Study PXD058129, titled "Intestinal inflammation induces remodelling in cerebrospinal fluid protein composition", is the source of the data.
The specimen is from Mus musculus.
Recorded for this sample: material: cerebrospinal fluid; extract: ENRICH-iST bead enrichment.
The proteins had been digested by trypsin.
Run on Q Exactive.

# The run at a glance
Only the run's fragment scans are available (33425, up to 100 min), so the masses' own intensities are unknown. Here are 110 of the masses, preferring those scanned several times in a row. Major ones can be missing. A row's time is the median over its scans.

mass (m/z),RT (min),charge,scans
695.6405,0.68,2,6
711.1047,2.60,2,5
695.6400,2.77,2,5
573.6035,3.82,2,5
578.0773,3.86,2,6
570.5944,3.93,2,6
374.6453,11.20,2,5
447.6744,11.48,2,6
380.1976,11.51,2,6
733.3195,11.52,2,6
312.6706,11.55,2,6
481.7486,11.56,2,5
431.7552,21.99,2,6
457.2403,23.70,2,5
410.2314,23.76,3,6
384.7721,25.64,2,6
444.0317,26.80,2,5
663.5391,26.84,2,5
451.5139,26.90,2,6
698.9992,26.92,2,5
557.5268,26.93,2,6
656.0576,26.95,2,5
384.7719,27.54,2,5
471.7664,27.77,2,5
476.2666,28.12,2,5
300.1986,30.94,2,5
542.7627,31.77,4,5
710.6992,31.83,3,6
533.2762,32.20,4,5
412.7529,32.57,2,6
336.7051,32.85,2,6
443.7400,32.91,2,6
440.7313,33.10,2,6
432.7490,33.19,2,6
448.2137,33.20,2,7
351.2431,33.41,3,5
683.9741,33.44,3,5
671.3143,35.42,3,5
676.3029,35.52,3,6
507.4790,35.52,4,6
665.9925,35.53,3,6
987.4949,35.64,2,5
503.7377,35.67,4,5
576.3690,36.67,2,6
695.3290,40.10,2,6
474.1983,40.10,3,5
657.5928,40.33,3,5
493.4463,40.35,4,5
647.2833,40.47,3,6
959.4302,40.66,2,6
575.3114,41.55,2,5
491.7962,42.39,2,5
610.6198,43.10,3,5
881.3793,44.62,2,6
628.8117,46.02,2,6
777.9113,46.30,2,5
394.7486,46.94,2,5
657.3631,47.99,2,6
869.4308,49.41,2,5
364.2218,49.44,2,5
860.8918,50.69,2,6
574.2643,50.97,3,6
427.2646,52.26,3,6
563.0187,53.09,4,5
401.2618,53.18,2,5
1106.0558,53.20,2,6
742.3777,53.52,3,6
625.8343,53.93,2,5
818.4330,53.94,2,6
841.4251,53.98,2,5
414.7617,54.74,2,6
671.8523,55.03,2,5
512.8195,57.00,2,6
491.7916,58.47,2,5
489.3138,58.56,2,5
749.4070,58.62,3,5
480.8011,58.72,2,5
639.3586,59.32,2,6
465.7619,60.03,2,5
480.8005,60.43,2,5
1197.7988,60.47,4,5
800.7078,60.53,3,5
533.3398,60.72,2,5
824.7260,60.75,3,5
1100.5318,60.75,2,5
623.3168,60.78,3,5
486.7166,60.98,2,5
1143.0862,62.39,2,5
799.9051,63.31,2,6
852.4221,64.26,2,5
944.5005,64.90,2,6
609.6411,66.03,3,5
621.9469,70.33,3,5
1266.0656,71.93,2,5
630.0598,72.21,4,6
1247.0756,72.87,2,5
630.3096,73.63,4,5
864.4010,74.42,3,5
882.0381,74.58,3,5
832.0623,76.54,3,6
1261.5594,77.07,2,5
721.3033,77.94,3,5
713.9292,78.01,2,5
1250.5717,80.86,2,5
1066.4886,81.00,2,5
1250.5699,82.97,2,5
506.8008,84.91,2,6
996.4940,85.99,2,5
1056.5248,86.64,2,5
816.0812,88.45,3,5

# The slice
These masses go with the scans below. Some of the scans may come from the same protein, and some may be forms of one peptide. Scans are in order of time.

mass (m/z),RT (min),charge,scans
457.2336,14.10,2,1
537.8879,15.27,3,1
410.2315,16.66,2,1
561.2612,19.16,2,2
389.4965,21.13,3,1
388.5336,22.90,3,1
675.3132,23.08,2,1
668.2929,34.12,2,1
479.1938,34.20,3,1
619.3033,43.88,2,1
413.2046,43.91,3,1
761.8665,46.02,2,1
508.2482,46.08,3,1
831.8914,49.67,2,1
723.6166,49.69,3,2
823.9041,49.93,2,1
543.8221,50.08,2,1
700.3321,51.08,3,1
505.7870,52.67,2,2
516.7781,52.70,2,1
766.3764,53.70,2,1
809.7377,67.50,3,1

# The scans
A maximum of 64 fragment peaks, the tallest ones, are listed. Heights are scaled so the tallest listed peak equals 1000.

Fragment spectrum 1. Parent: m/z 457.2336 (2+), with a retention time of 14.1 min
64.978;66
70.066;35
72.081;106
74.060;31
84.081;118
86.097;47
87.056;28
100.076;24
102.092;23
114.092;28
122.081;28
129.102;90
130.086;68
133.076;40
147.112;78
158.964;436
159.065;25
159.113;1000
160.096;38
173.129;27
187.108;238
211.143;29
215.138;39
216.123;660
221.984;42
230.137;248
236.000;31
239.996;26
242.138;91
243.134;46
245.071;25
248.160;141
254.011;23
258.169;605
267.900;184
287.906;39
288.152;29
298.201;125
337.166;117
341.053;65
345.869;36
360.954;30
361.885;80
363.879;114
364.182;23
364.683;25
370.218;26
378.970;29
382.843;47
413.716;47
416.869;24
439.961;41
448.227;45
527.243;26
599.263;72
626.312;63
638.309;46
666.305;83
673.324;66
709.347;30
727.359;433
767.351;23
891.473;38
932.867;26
Candidates, best first:
1. SVTVQETK with a sodium ion in place of a proton (+21.982 Da) (unlocalised) (90%)
From: Kininogen-1 (Kng1, O08677)
Peaks accounted for:
mz,ion
147.112,y1+
248.160,y2+
527.243,y4+
626.312,y5+
727.359,y6+
364.182,y6++
413.716,y7++
187.108,b2+
288.152,b3+
666.305,b6+
767.351,b7+
129.102,y1-H2O+
130.086,y1-NH3+
709.347,y6-H2O+
159.113,a2+
638.309,a6+
448.227,precursor-H2O++
72.081,immonium V
74.060,immonium T
84.081,immonium K-NH3

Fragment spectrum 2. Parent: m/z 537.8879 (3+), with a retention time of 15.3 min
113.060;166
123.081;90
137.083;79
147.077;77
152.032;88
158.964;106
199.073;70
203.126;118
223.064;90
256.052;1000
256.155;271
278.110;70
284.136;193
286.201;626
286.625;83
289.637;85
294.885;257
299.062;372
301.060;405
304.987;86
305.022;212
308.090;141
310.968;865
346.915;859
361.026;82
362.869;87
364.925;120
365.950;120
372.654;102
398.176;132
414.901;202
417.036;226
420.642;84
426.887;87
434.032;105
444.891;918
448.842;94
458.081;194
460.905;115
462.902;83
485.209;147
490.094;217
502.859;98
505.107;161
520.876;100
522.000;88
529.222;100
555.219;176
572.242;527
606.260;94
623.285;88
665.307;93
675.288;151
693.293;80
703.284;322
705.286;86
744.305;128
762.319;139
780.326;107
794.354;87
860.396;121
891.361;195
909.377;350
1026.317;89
Candidates, best first:
1. DPAHGGASSEMSSNHQ (99%)
From: Insulin-like growth factor 2 (Igf2, P09535)
Peaks accounted for:
mz,ion
147.077,y1+
284.136,y2+
398.176,y3+
485.209,y4+
572.242,y5+
286.625,y5++
703.284,y6+
606.260,b7+
693.293,b8+
780.326,b9+
909.377,b10+
555.219,y5-NH3+
278.110,y5-NH3++
675.288,b8-H2O+
762.319,b9-H2O+
891.361,b10-H2O+

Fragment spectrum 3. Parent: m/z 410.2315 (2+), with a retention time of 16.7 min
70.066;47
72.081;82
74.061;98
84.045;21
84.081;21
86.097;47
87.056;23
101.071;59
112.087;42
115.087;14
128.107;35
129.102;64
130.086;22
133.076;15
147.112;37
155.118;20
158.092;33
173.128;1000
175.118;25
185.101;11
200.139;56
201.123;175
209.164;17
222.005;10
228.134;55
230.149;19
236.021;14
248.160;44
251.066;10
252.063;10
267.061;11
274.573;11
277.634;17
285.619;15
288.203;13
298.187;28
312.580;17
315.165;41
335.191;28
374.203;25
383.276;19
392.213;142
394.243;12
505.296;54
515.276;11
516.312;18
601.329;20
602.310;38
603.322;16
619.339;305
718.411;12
Candidates, best first:
1. TVNIGSTK (99%)
From: Semaphorin-7A (Sema7a, Q9QUR8)
Peaks accounted for:
mz,ion
147.112,y1+
248.160,y2+
335.191,y3+
392.213,y4+
505.296,y5+
619.339,y6+
718.411,y7+
201.123,b2+
315.165,b3+
129.102,y1-H2O+
130.086,y1-NH3+
230.149,y2-H2O+
374.203,y4-H2O+
601.329,y6-H2O+
602.310,y6-NH3+
74.061,a1+
173.128,a2+
200.139,int. NI-CO
228.134,int. NI
72.081,immonium V
84.081,immonium K-NH3
86.097,immonium L/I
87.056,immonium N

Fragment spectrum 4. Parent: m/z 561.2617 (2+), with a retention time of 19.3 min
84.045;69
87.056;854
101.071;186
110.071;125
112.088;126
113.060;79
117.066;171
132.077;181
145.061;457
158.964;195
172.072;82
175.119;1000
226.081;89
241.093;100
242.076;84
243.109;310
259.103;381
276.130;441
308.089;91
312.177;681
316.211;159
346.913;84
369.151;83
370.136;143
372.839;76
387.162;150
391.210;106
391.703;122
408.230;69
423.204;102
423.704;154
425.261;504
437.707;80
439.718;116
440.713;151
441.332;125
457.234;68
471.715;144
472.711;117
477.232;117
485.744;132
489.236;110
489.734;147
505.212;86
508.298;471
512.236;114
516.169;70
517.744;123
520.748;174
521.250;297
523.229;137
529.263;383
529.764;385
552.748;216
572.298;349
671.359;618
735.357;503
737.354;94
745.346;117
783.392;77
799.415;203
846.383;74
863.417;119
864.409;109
Candidates, best first:
1. SGNQYM(ox)LHR (99%)
From: Kininogen-1 (Kng1, O08677)
Peaks accounted for:
mz,ion
175.119,y1+
312.177,y2+
425.261,y3+
572.298,y4+
735.357,y5+
863.417,y6+
489.236,y7++
517.744,y8++
145.061,b2+
259.103,b3+
387.162,b4+
408.230,y3-NH3+
508.298,y4-CH4SO+
671.359,y5-CH4SO+
799.415,y6-CH4SO+
423.704,y6-NH3++
457.234,y7-CH4SO++
485.744,y8-CH4SO++
241.093,b3-H2O+
242.076,b3-NH3+
369.151,b4-H2O+
370.136,b4-NH3+
117.066,a2+
529.263,precursor-CH4SO++
552.748,precursor-NH3++
172.072,int. GN
243.109,int. NQ
84.045,immonium Q-NH3
87.056,immonium N
101.071,immonium Q
110.071,immonium H
112.088,immonium R-NH3
529.764,precursor-CH4SO++ iso1

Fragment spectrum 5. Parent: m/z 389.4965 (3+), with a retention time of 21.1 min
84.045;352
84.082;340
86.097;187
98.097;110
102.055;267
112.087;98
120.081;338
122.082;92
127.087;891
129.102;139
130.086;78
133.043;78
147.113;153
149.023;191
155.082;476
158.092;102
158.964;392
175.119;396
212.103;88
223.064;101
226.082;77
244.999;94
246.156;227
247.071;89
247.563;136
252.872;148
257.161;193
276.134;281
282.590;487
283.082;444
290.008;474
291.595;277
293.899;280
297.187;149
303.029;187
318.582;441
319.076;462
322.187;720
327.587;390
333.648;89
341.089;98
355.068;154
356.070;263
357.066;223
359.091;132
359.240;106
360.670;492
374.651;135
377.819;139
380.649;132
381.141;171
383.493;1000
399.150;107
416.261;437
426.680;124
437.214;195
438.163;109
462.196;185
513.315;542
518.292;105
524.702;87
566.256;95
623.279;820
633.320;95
Candidates, best first:
1. ENAGEDPGLAR with a calcium ion in place of two protons (+37.947 Da) (unlocalised) (90%)
From: Dermcidin (DCD, P81605, Homo sapiens), a common contaminant
Peaks accounted for:
mz,ion
175.119,y1+
246.156,y2+
359.240,y3+
416.261,y4+
513.315,y5+
257.161,y5++
333.648,y6++
426.680,y8++
462.196,y9++
158.092,y1-NH3+
226.082,b2-H2O+
102.055,a1+
383.493,precursor-H2O+++
84.045,immonium E-H2O
86.097,immonium L/I
112.087,immonium R-NH3

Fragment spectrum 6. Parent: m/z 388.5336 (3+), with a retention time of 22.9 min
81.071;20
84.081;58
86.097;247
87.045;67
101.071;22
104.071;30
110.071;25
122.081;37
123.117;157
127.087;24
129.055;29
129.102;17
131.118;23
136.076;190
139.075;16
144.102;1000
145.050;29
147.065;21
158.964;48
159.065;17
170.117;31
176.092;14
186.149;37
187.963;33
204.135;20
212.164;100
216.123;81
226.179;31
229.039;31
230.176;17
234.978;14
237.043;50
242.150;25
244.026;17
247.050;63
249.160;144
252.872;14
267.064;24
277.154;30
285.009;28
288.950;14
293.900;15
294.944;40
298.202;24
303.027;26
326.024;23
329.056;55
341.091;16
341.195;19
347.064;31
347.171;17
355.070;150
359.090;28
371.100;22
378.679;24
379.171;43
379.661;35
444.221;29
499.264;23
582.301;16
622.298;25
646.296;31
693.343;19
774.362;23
Candidates, best first:
1. LYLQM(ox)SAHGK (99%)
From: Cartilage acidic protein 1 (Crtac1, Q8R555)
Peaks accounted for:
mz,ion
204.135,y2+
341.195,y3+
499.264,y5+
646.296,y6+
774.362,y7+
444.221,y8++
277.154,b2+
129.102,y1-H2O+
378.679,y7-H2O++
379.171,y7-NH3++
249.160,a2+
582.301,precursor++
84.081,immonium K-NH3
86.097,immonium L/I
101.071,immonium Q
110.071,immonium H
136.076,immonium Y

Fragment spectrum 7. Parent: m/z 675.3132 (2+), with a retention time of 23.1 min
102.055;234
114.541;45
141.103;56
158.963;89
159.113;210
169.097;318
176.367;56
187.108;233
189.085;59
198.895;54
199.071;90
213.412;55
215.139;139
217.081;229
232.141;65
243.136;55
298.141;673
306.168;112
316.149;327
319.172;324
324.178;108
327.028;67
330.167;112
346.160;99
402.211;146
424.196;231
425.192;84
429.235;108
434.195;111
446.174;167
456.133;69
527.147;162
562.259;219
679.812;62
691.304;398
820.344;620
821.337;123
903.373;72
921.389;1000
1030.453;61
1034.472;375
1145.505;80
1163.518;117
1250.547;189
Candidates, best first:
1. VSELTEEQDSGR (99%)
From: WAP, Kazal, immunoglobulin, Kunitz and NTR domain-containing protein 2 (Wfikkn2, Q7TQN3)
Peaks accounted for:
mz,ion
232.141,y2+
319.172,y3+
434.195,y4+
562.259,y5+
691.304,y6+
346.160,y6++
820.344,y7+
921.389,y8+
1034.472,y9+
1163.518,y10+
1250.547,y11+
187.108,b2+
316.149,b3+
429.235,b4+
903.373,y8-H2O+
1145.505,y10-H2O+
169.097,b2-H2O+
298.141,b3-H2O+
159.113,a2+
189.085,int. SE-CO
199.071,int. SE-H2O
215.139,int. LT
217.081,int. SE
243.136,int. EL
330.167,int. SEL
102.055,immonium E

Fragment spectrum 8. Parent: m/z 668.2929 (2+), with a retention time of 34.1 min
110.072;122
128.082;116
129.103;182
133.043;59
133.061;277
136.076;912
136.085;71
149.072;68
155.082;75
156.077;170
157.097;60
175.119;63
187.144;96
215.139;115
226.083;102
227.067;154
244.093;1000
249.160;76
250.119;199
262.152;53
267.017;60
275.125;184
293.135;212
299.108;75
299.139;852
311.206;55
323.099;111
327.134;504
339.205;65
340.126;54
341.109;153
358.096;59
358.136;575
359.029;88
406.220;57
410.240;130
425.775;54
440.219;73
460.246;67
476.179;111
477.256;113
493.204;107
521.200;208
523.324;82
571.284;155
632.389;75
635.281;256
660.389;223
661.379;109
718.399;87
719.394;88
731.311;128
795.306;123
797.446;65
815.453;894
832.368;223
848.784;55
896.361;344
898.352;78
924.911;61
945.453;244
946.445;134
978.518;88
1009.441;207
Candidates, best first:
1. YYLTC(cam)PM(ox)ESR (90%)
From: Semaphorin-7A (Sema7a, Q9QUR8)
Peaks accounted for:
mz,ion
175.119,y1+
262.152,y2+
635.281,y5+
795.306,y6+
896.361,y7+
1009.441,y8+
327.134,b2+
440.219,b3+
521.200,y4-NH3+
571.284,y5-CH4SO+
731.311,y6-CH4SO+
832.368,y7-CH4SO+
945.453,y8-CH4SO+
299.139,a2+
133.043,immonium C(cam)
136.076,immonium Y

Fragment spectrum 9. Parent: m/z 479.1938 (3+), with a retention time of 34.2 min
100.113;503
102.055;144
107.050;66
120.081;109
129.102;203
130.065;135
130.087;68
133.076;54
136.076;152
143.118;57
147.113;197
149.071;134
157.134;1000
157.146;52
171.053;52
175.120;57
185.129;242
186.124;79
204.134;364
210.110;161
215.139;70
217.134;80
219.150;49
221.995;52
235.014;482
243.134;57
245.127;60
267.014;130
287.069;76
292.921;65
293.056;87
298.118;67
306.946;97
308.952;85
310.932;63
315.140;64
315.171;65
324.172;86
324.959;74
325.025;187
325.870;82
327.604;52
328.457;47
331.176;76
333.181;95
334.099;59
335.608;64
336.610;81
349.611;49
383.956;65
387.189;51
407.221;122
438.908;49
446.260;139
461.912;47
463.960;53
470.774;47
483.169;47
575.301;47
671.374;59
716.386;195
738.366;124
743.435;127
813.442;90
Candidates, best first: unassigned

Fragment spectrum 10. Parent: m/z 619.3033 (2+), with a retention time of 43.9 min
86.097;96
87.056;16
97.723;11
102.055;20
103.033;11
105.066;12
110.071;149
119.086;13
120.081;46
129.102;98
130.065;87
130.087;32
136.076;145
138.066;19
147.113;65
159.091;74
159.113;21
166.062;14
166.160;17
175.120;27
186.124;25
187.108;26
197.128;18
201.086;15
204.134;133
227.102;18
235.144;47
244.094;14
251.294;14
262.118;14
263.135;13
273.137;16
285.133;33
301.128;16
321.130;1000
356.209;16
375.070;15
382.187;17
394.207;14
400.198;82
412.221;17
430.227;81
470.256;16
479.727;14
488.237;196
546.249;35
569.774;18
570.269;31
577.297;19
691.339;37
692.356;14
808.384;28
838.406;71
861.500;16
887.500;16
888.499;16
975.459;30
Candidates, best first:
1. VYHFNFPEGK (99%)
From: Semaphorin-7A (Sema7a, Q9QUR8)
Peaks accounted for:
mz,ion
147.113,y1+
204.134,y2+
430.227,y4+
577.297,y5+
691.339,y6+
838.406,y7+
975.459,y8+
488.237,y8++
569.774,y9++
263.135,b2+
400.198,b3+
808.384,b6+
546.249,b9++
129.102,y1-H2O+
130.087,y1-NH3+
186.124,y2-H2O+
187.108,y2-NH3+
412.221,y4-H2O+
479.727,y8-NH3++
382.187,b3-H2O+
235.144,a2+
227.102,int. PE
262.118,int. FN
285.133,int. HF
301.128,int. YH
87.056,immonium N
102.055,immonium E
110.071,immonium H
120.081,immonium F
136.076,immonium Y

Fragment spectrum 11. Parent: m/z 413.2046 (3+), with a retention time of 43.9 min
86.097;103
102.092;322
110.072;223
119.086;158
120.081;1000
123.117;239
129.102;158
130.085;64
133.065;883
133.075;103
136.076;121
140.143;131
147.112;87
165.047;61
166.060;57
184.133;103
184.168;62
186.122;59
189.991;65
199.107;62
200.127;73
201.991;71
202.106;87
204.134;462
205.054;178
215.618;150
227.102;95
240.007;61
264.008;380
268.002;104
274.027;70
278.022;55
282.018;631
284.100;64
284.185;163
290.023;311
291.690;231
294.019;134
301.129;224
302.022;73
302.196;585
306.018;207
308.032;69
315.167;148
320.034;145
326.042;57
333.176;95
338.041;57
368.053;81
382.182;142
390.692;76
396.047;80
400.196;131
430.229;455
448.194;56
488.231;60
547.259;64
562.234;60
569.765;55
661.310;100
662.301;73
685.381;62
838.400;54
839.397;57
Same neutral mass as scan 10, at another charge and at about the same time. The peaks in common include that scan's b3+, y1+, y2+, y4+, y7+, y8++ and y9++.
Candidates, best first:
1. VYHFNFPEGK (99%)
From: Semaphorin-7A (Sema7a, Q9QUR8)
Peaks accounted for:
mz,ion
147.112,y1+
204.134,y2+
333.176,y3+
430.229,y4+
215.618,y4++
838.400,y7+
488.231,y8++
569.765,y9++
400.196,b3+
547.259,b4+
661.310,b5+
129.102,y1-H2O+
130.085,y1-NH3+
186.122,y2-H2O+
315.167,y3-H2O+
382.182,b3-H2O+
448.194,int. YHF
110.072,immonium H
120.081,immonium F
136.076,immonium Y
839.397,y7+ iso1

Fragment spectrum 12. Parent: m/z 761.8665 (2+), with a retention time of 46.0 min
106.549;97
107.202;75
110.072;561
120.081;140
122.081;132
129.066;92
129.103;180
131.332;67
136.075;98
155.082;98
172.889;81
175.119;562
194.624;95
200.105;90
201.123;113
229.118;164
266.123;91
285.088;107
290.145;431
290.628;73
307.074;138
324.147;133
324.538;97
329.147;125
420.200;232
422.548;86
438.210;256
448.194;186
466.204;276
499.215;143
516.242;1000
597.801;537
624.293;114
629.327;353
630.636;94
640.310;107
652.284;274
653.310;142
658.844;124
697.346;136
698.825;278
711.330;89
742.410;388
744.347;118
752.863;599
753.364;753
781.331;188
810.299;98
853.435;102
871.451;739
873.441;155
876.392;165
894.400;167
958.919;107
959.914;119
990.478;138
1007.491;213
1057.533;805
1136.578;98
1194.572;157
Candidates, best first:
1. EAQHWELLPEDR (99%)
From: Semaphorin-7A (Sema7a, Q9QUR8)
Peaks accounted for:
mz,ion
175.119,y1+
290.145,y2+
516.242,y4+
629.327,y5+
742.410,y6+
871.451,y7+
1057.533,y8+
597.801,y9++
697.346,y11++
329.147,b3+
466.204,b4+
652.284,b5+
781.331,b6+
894.400,b7+
1007.491,b8+
499.215,y4-NH3+
853.435,y7-H2O+
653.310,y10-NH3++
448.194,b4-H2O+
876.392,b7-H2O+
990.478,b8-NH3+
438.210,a4+
624.293,a5+
752.863,precursor-H2O++
753.364,precursor-NH3++
200.105,int. AQ
266.123,int. QH
324.147,int. HW
110.072,immonium H

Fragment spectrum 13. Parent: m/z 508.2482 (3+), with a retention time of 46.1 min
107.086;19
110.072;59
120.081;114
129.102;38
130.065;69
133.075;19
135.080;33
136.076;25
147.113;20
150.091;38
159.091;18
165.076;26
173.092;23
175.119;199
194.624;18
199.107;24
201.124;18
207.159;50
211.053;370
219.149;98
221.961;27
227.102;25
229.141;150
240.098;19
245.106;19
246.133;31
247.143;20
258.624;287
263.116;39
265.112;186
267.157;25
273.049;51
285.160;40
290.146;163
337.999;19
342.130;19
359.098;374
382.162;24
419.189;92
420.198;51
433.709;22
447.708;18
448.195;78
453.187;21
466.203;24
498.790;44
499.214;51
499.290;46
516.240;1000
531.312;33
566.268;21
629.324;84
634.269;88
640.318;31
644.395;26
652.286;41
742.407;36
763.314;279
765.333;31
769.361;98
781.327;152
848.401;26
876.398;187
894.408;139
The same neutral mass as scan 12, at another charge and at about the same time. Shared peaks include scan 12's b5+, b6+, b7+, y1+, y2+, y4+, y5+ and y6+.
Candidates, best first:
1. EAQHWELLPEDR (99%)
From: Semaphorin-7A (Sema7a, Q9QUR8)
Peaks accounted for:
mz,ion
175.119,y1+
290.146,y2+
419.189,y3+
516.240,y4+
258.624,y4++
629.324,y5+
742.407,y6+
466.203,b4+
652.286,b5+
781.327,b6+
894.408,b7+
447.708,b7++
499.214,y4-NH3+
448.195,b4-H2O+
634.269,b5-H2O+
763.314,b6-H2O+
382.162,b6-H2O++
876.398,b7-H2O+
173.092,a2+
199.107,int. PE-CO
227.102,int. PE
342.130,int. PED
453.187,int. HWE
566.268,int. HWEL
110.072,immonium H
159.091,immonium W

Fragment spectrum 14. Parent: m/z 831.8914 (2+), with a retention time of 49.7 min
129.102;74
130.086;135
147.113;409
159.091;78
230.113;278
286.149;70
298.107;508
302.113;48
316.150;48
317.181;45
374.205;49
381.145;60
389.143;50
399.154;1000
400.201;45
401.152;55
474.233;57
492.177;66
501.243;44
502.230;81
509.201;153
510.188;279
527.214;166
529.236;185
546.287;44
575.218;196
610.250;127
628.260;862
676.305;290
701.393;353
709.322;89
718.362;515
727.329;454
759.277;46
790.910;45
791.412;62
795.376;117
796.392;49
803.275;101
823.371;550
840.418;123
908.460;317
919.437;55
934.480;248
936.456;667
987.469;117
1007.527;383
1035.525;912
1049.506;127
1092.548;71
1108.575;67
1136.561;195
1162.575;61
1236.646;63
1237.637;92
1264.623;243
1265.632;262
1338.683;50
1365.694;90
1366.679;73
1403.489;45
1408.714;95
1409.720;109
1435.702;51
Candidates, best first:
1. RENEFFIVTQTC(triox)K (90%)
From: Kininogen-1 (Kng1, O08677)
Peaks accounted for:
mz,ion
147.113,y1+
298.107,y2+
399.154,y3+
527.214,y4+
628.260,y5+
727.329,y6+
840.418,y7+
286.149,b2+
529.236,b4+
676.305,b5+
823.371,b6+
936.456,b7+
1035.525,b8+
1136.561,b9+
1264.623,b10+
1365.694,b11+
129.102,y1-H2O+
130.086,y1-NH3+
381.145,y3-H2O+
509.201,y4-H2O+
510.188,y4-NH3+
610.250,y5-H2O+
709.322,y6-H2O+
919.437,b7-NH3+
501.243,a4+
795.376,a6+
908.460,a7+
1007.527,a8+
1108.575,a9+
230.113,int. TQ
1265.632,b10+ iso1

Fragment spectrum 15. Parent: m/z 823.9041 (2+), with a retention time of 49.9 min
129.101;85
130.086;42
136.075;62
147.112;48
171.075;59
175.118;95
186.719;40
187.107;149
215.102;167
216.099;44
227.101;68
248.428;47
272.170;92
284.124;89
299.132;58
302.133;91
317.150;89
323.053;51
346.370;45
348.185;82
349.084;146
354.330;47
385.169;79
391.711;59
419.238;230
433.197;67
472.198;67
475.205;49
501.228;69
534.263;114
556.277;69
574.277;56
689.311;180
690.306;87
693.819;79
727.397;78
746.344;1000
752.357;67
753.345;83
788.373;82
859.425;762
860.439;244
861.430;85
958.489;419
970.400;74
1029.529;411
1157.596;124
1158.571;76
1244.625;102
Candidates, best first:
1. DVSTSQAVLPDDFPR (99%)
From: Insulin-like growth factor 2 (Igf2, P09535)
Peaks accounted for:
mz,ion
175.118,y1+
272.170,y2+
419.238,y3+
534.263,y4+
746.344,y6+
859.425,y7+
958.489,y8+
1029.529,y9+
1157.596,y10+
1244.625,y11+
215.102,b2+
302.133,b3+
689.311,b7+
788.373,b8+
284.124,b3-H2O+
385.169,b4-H2O+
472.198,b5-H2O+
187.107,a2+

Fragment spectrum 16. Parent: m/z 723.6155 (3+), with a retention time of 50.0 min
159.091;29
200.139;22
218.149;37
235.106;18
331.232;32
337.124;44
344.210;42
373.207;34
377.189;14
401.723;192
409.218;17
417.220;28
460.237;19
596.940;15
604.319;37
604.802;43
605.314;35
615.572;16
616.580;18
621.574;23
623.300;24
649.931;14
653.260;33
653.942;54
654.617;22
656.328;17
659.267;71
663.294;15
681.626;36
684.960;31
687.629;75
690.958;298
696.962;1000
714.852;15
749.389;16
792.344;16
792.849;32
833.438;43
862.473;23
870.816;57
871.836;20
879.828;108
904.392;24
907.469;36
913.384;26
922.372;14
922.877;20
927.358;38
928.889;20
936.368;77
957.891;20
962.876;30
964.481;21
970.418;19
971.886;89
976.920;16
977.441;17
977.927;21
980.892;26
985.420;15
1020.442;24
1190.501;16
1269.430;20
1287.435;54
Candidates, best first: unidentified

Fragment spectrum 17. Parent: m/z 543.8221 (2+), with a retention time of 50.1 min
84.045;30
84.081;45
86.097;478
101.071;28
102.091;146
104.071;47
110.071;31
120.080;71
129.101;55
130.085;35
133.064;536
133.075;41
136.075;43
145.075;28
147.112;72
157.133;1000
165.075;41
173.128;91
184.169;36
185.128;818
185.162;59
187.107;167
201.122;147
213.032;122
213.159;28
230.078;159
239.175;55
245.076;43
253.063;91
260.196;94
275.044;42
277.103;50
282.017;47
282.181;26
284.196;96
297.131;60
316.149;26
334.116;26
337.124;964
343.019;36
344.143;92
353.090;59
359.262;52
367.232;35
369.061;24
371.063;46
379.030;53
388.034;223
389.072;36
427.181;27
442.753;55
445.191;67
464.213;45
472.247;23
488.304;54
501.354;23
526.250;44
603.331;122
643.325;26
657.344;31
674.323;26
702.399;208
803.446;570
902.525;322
Candidates, best first:
1. ALVTVDEVLK (99%)
From: WAP, Kazal, immunoglobulin, Kunitz and NTR domain-containing protein 2 (Wfikkn2, Q7TQN3)
Peaks accounted for:
mz,ion
147.112,y1+
260.196,y2+
359.262,y3+
488.304,y4+
603.331,y5+
702.399,y6+
803.446,y7+
185.128,b2+
284.196,b3+
129.101,y1-H2O+
130.085,y1-NH3+
442.753,y8-H2O++
367.232,b4-H2O+
157.133,a2+
173.128,int. VT-CO
185.162,int. LV-CO
201.122,int. VT
213.159,int. LV
245.076,int. DE
316.149,int. TVD
344.143,int. VDE
445.191,int. TVDE
84.045,immonium E-H2O
84.081,immonium K-NH3
86.097,immonium L/I

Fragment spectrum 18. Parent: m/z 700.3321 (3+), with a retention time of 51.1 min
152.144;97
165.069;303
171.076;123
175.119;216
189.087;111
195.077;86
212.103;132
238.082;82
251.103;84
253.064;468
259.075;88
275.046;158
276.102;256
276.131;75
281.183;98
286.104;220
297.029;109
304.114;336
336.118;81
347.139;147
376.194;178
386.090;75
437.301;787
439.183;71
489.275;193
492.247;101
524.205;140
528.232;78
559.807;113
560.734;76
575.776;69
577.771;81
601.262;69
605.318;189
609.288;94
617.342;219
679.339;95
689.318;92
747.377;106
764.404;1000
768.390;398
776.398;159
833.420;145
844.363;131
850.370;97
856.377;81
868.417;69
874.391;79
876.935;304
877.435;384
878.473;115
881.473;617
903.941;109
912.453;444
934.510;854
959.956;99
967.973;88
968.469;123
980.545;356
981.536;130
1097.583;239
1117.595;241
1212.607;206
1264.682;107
Candidates, best first:
1. M(ox)QASNGETFHVLYLTTDR (99%)
From: Semaphorin-7A (Sema7a, Q9QUR8)
Peaks accounted for:
mz,ion
175.119,y1+
492.247,y4+
605.318,y5+
768.390,y6+
881.473,y7+
980.545,y8+
1117.595,y9+
1264.682,y10+
776.398,y13++
833.420,y14++
876.935,y15++
912.453,y16++
276.102,b2+
347.139,b3+
868.417,y15-NH3++
903.941,y16-NH3++
967.973,y17-NH3++
212.103,b2-CH4SO+
259.075,b2-NH3+
877.435,y15++ iso1
968.469,y17-NH3++ iso1
Further peaks fit a co-eluting peptide: STDYGIFQINSR, charge 2, m/z 700.84; its peaks: b2+ 189.087, b3+ 304.114, y3+ 376.194, y5+ 617.342, y6+ 764.404, y8+ 934.510, y9+ 1097.583, y10+ 1212.607

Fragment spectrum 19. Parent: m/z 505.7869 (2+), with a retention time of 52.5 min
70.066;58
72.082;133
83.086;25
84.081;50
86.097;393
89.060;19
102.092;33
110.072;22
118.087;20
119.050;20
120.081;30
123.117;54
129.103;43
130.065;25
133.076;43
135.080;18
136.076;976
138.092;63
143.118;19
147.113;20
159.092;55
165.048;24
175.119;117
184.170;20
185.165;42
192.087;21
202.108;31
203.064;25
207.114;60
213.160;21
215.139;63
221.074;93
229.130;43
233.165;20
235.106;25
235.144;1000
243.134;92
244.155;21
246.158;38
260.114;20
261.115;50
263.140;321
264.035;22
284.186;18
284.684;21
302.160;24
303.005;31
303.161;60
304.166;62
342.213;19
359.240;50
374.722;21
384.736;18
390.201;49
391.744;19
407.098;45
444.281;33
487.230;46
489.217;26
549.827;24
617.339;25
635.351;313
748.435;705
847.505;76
Candidates, best first:
1. YVIEFIAR (99%)
From: Kininogen-1 (Kng1, O08677)
Peaks accounted for:
mz,ion
175.119,y1+
246.158,y2+
359.240,y3+
635.351,y5+
748.435,y6+
374.722,y6++
847.505,y7+
263.140,b2+
229.130,y2-NH3+
342.213,y3-NH3+
617.339,y5-H2O+
235.144,a2+
185.165,int. VI-CO
213.160,int. VI
215.139,int. IE-CO
243.134,int. IE
390.201,int. IEF
72.082,immonium V
86.097,immonium L/I
120.081,immonium F
136.076,immonium Y

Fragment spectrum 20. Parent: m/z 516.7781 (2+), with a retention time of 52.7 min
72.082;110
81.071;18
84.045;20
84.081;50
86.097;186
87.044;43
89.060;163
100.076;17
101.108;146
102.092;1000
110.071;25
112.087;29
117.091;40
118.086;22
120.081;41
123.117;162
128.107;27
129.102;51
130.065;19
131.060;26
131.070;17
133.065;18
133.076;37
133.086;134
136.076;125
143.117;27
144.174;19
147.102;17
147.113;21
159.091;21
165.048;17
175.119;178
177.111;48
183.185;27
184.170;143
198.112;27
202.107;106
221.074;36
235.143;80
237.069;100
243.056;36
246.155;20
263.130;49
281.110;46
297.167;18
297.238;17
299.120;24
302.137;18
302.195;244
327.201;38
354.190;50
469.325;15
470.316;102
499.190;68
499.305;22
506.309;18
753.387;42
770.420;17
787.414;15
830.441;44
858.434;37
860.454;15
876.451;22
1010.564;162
Candidates, best first:
1. YVIEFIAR with a sodium ion in place of a proton (+21.982 Da) (unlocalised) (30%)
From: Kininogen-1 (Kng1, O08677), if the peptide is right
Peaks accounted for:
mz,ion
175.119,y1+
246.155,y2+
506.309,y4+
770.420,y6+
787.414,b6+
858.434,b7+
753.387,y6-NH3+
235.143,a2+
830.441,a7+
72.082,immonium V
86.097,immonium L/I
112.087,immonium R-NH3
120.081,immonium F
136.076,immonium Y

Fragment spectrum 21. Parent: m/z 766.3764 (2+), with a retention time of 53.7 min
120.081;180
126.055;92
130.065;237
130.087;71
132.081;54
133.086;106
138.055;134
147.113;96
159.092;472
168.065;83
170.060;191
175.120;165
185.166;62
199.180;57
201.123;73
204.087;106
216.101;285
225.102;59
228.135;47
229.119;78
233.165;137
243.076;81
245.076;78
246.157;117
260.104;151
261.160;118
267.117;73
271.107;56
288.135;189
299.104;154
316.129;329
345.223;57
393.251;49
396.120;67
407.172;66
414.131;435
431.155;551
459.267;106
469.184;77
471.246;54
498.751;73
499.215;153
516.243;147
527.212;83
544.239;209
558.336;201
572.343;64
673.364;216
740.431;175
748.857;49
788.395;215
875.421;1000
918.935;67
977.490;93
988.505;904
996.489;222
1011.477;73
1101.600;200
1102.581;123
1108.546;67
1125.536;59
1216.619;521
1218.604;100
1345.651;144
Candidates, best first:
1. WEDILSDDVNVAR (99%)
From: Cartilage acidic protein 1 (Crtac1, Q8R555)
Peaks accounted for:
mz,ion
175.120,y1+
246.157,y2+
345.223,y3+
459.267,y4+
558.336,y5+
673.364,y6+
788.395,y7+
875.421,y8+
988.505,y9+
1101.600,y10+
1216.619,y11+
1345.651,y12+
316.129,b2+
431.155,b3+
544.239,b4+
288.135,a2+
516.243,a4+
201.123,int. LS
229.119,int. DI
245.076,int. ED
471.246,int. EDIL
159.092,immonium W

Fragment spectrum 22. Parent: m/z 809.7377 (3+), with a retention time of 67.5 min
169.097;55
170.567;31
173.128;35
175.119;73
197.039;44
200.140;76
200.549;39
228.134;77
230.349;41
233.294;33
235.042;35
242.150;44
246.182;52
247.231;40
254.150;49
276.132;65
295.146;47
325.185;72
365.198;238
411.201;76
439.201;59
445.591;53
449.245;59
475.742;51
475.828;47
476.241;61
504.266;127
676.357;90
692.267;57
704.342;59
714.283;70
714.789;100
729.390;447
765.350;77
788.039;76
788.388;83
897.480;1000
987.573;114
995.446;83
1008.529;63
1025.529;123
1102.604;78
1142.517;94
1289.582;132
Candidates, best first:
1. GAFYLQGEEFFIQPAPGVATER (90%)
From: A disintegrin and metalloproteinase with thrombospondin motifs 1 (Adamts1, P97857)
Peaks accounted for:
mz,ion
175.119,y1+
476.241,y4+
729.390,y7+
365.198,y7++
897.480,y9+
449.245,y9++
1025.529,y10+
276.132,b3+
439.201,b4+
995.446,b9+
1142.517,b10+
1289.582,b11+
504.266,y10-H2O++
411.201,a4+
169.097,int. PA
228.134,int. GVA
242.150,int. LQ
254.150,int. PGV
295.146,int. FF
325.185,int. APGV

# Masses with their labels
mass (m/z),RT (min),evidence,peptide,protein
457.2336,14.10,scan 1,"SVTVQETK plus a sodium ion in place of a proton (+21.982 Da), site not determined",Kng1
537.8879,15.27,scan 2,DPAHGGASSEMSSNHQ,Igf2
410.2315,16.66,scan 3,TVNIGSTK,Sema7a
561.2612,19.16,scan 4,SGNQYM(ox)LHR,Kng1
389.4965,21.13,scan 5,"ENAGEDPGLAR, carrying a calcium ion in place of two protons (+37.947 Da) at an undetermined site","DCD of Homo sapiens, a contaminant"
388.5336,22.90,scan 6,LYLQM(ox)SAHGK,Crtac1
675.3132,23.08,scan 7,VSELTEEQDSGR,Wfikkn2
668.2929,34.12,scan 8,YYLTC(cam)PM(ox)ESR,Sema7a
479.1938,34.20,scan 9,no label,-
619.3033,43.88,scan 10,VYHFNFPEGK,Sema7a
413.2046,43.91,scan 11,VYHFNFPEGK,Sema7a
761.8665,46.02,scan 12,EAQHWELLPEDR,Sema7a
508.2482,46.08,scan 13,EAQHWELLPEDR,Sema7a
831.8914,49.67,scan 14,RENEFFIVTQTC(triox)K,Kng1
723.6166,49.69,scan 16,no label,-
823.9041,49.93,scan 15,DVSTSQAVLPDDFPR,Igf2
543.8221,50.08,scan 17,ALVTVDEVLK,Wfikkn2
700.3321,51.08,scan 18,M(ox)QASNGETFHVLYLTTDR,Sema7a
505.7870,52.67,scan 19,YVIEFIAR,Kng1
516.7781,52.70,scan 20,YVIEFIAR with a sodium ion in place of a proton (+21.982 Da); the site is not settled (only a guess),"Kng1, if the peptide is right"
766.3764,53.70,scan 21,WEDILSDDVNVAR,Crtac1
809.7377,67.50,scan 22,GAFYLQGEEFFIQPAPGVATER,Adamts1

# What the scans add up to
- Scans 1, 4, 14 and 19: 4 peptides of Kininogen-1 (Kng1, O08677). These scans cover residues 50-58, 114-126, 316-323 and 389-396 of its 661 residues. Scan 20 may belong here too.
- Scans 2 and 15: 2 peptides of Insulin-like growth factor 2 (Igf2, P09535). These scans cover residues 93-107 and 165-180 of its 180 residues.
- Scans 3, 8, 10, 11, 12, 13 and 18: 5 peptides of Semaphorin-7A (Sema7a, Q9QUR8). These scans cover residues 92-101, 107-114, 414-431, 560-569 and 621-632 of its 664 residues.
- Scans 6 and 21: 2 peptides of Cartilage acidic protein 1 (Crtac1, Q8R555). These scans cover residues 158-170 and 320-329 of its 646 residues.
- Scans 7 and 17: 2 peptides of WAP, Kazal, immunoglobulin, Kunitz and NTR domain-containing protein 2 (Wfikkn2, Q7TQN3). These scans cover residues 464-485 of its 571 residues.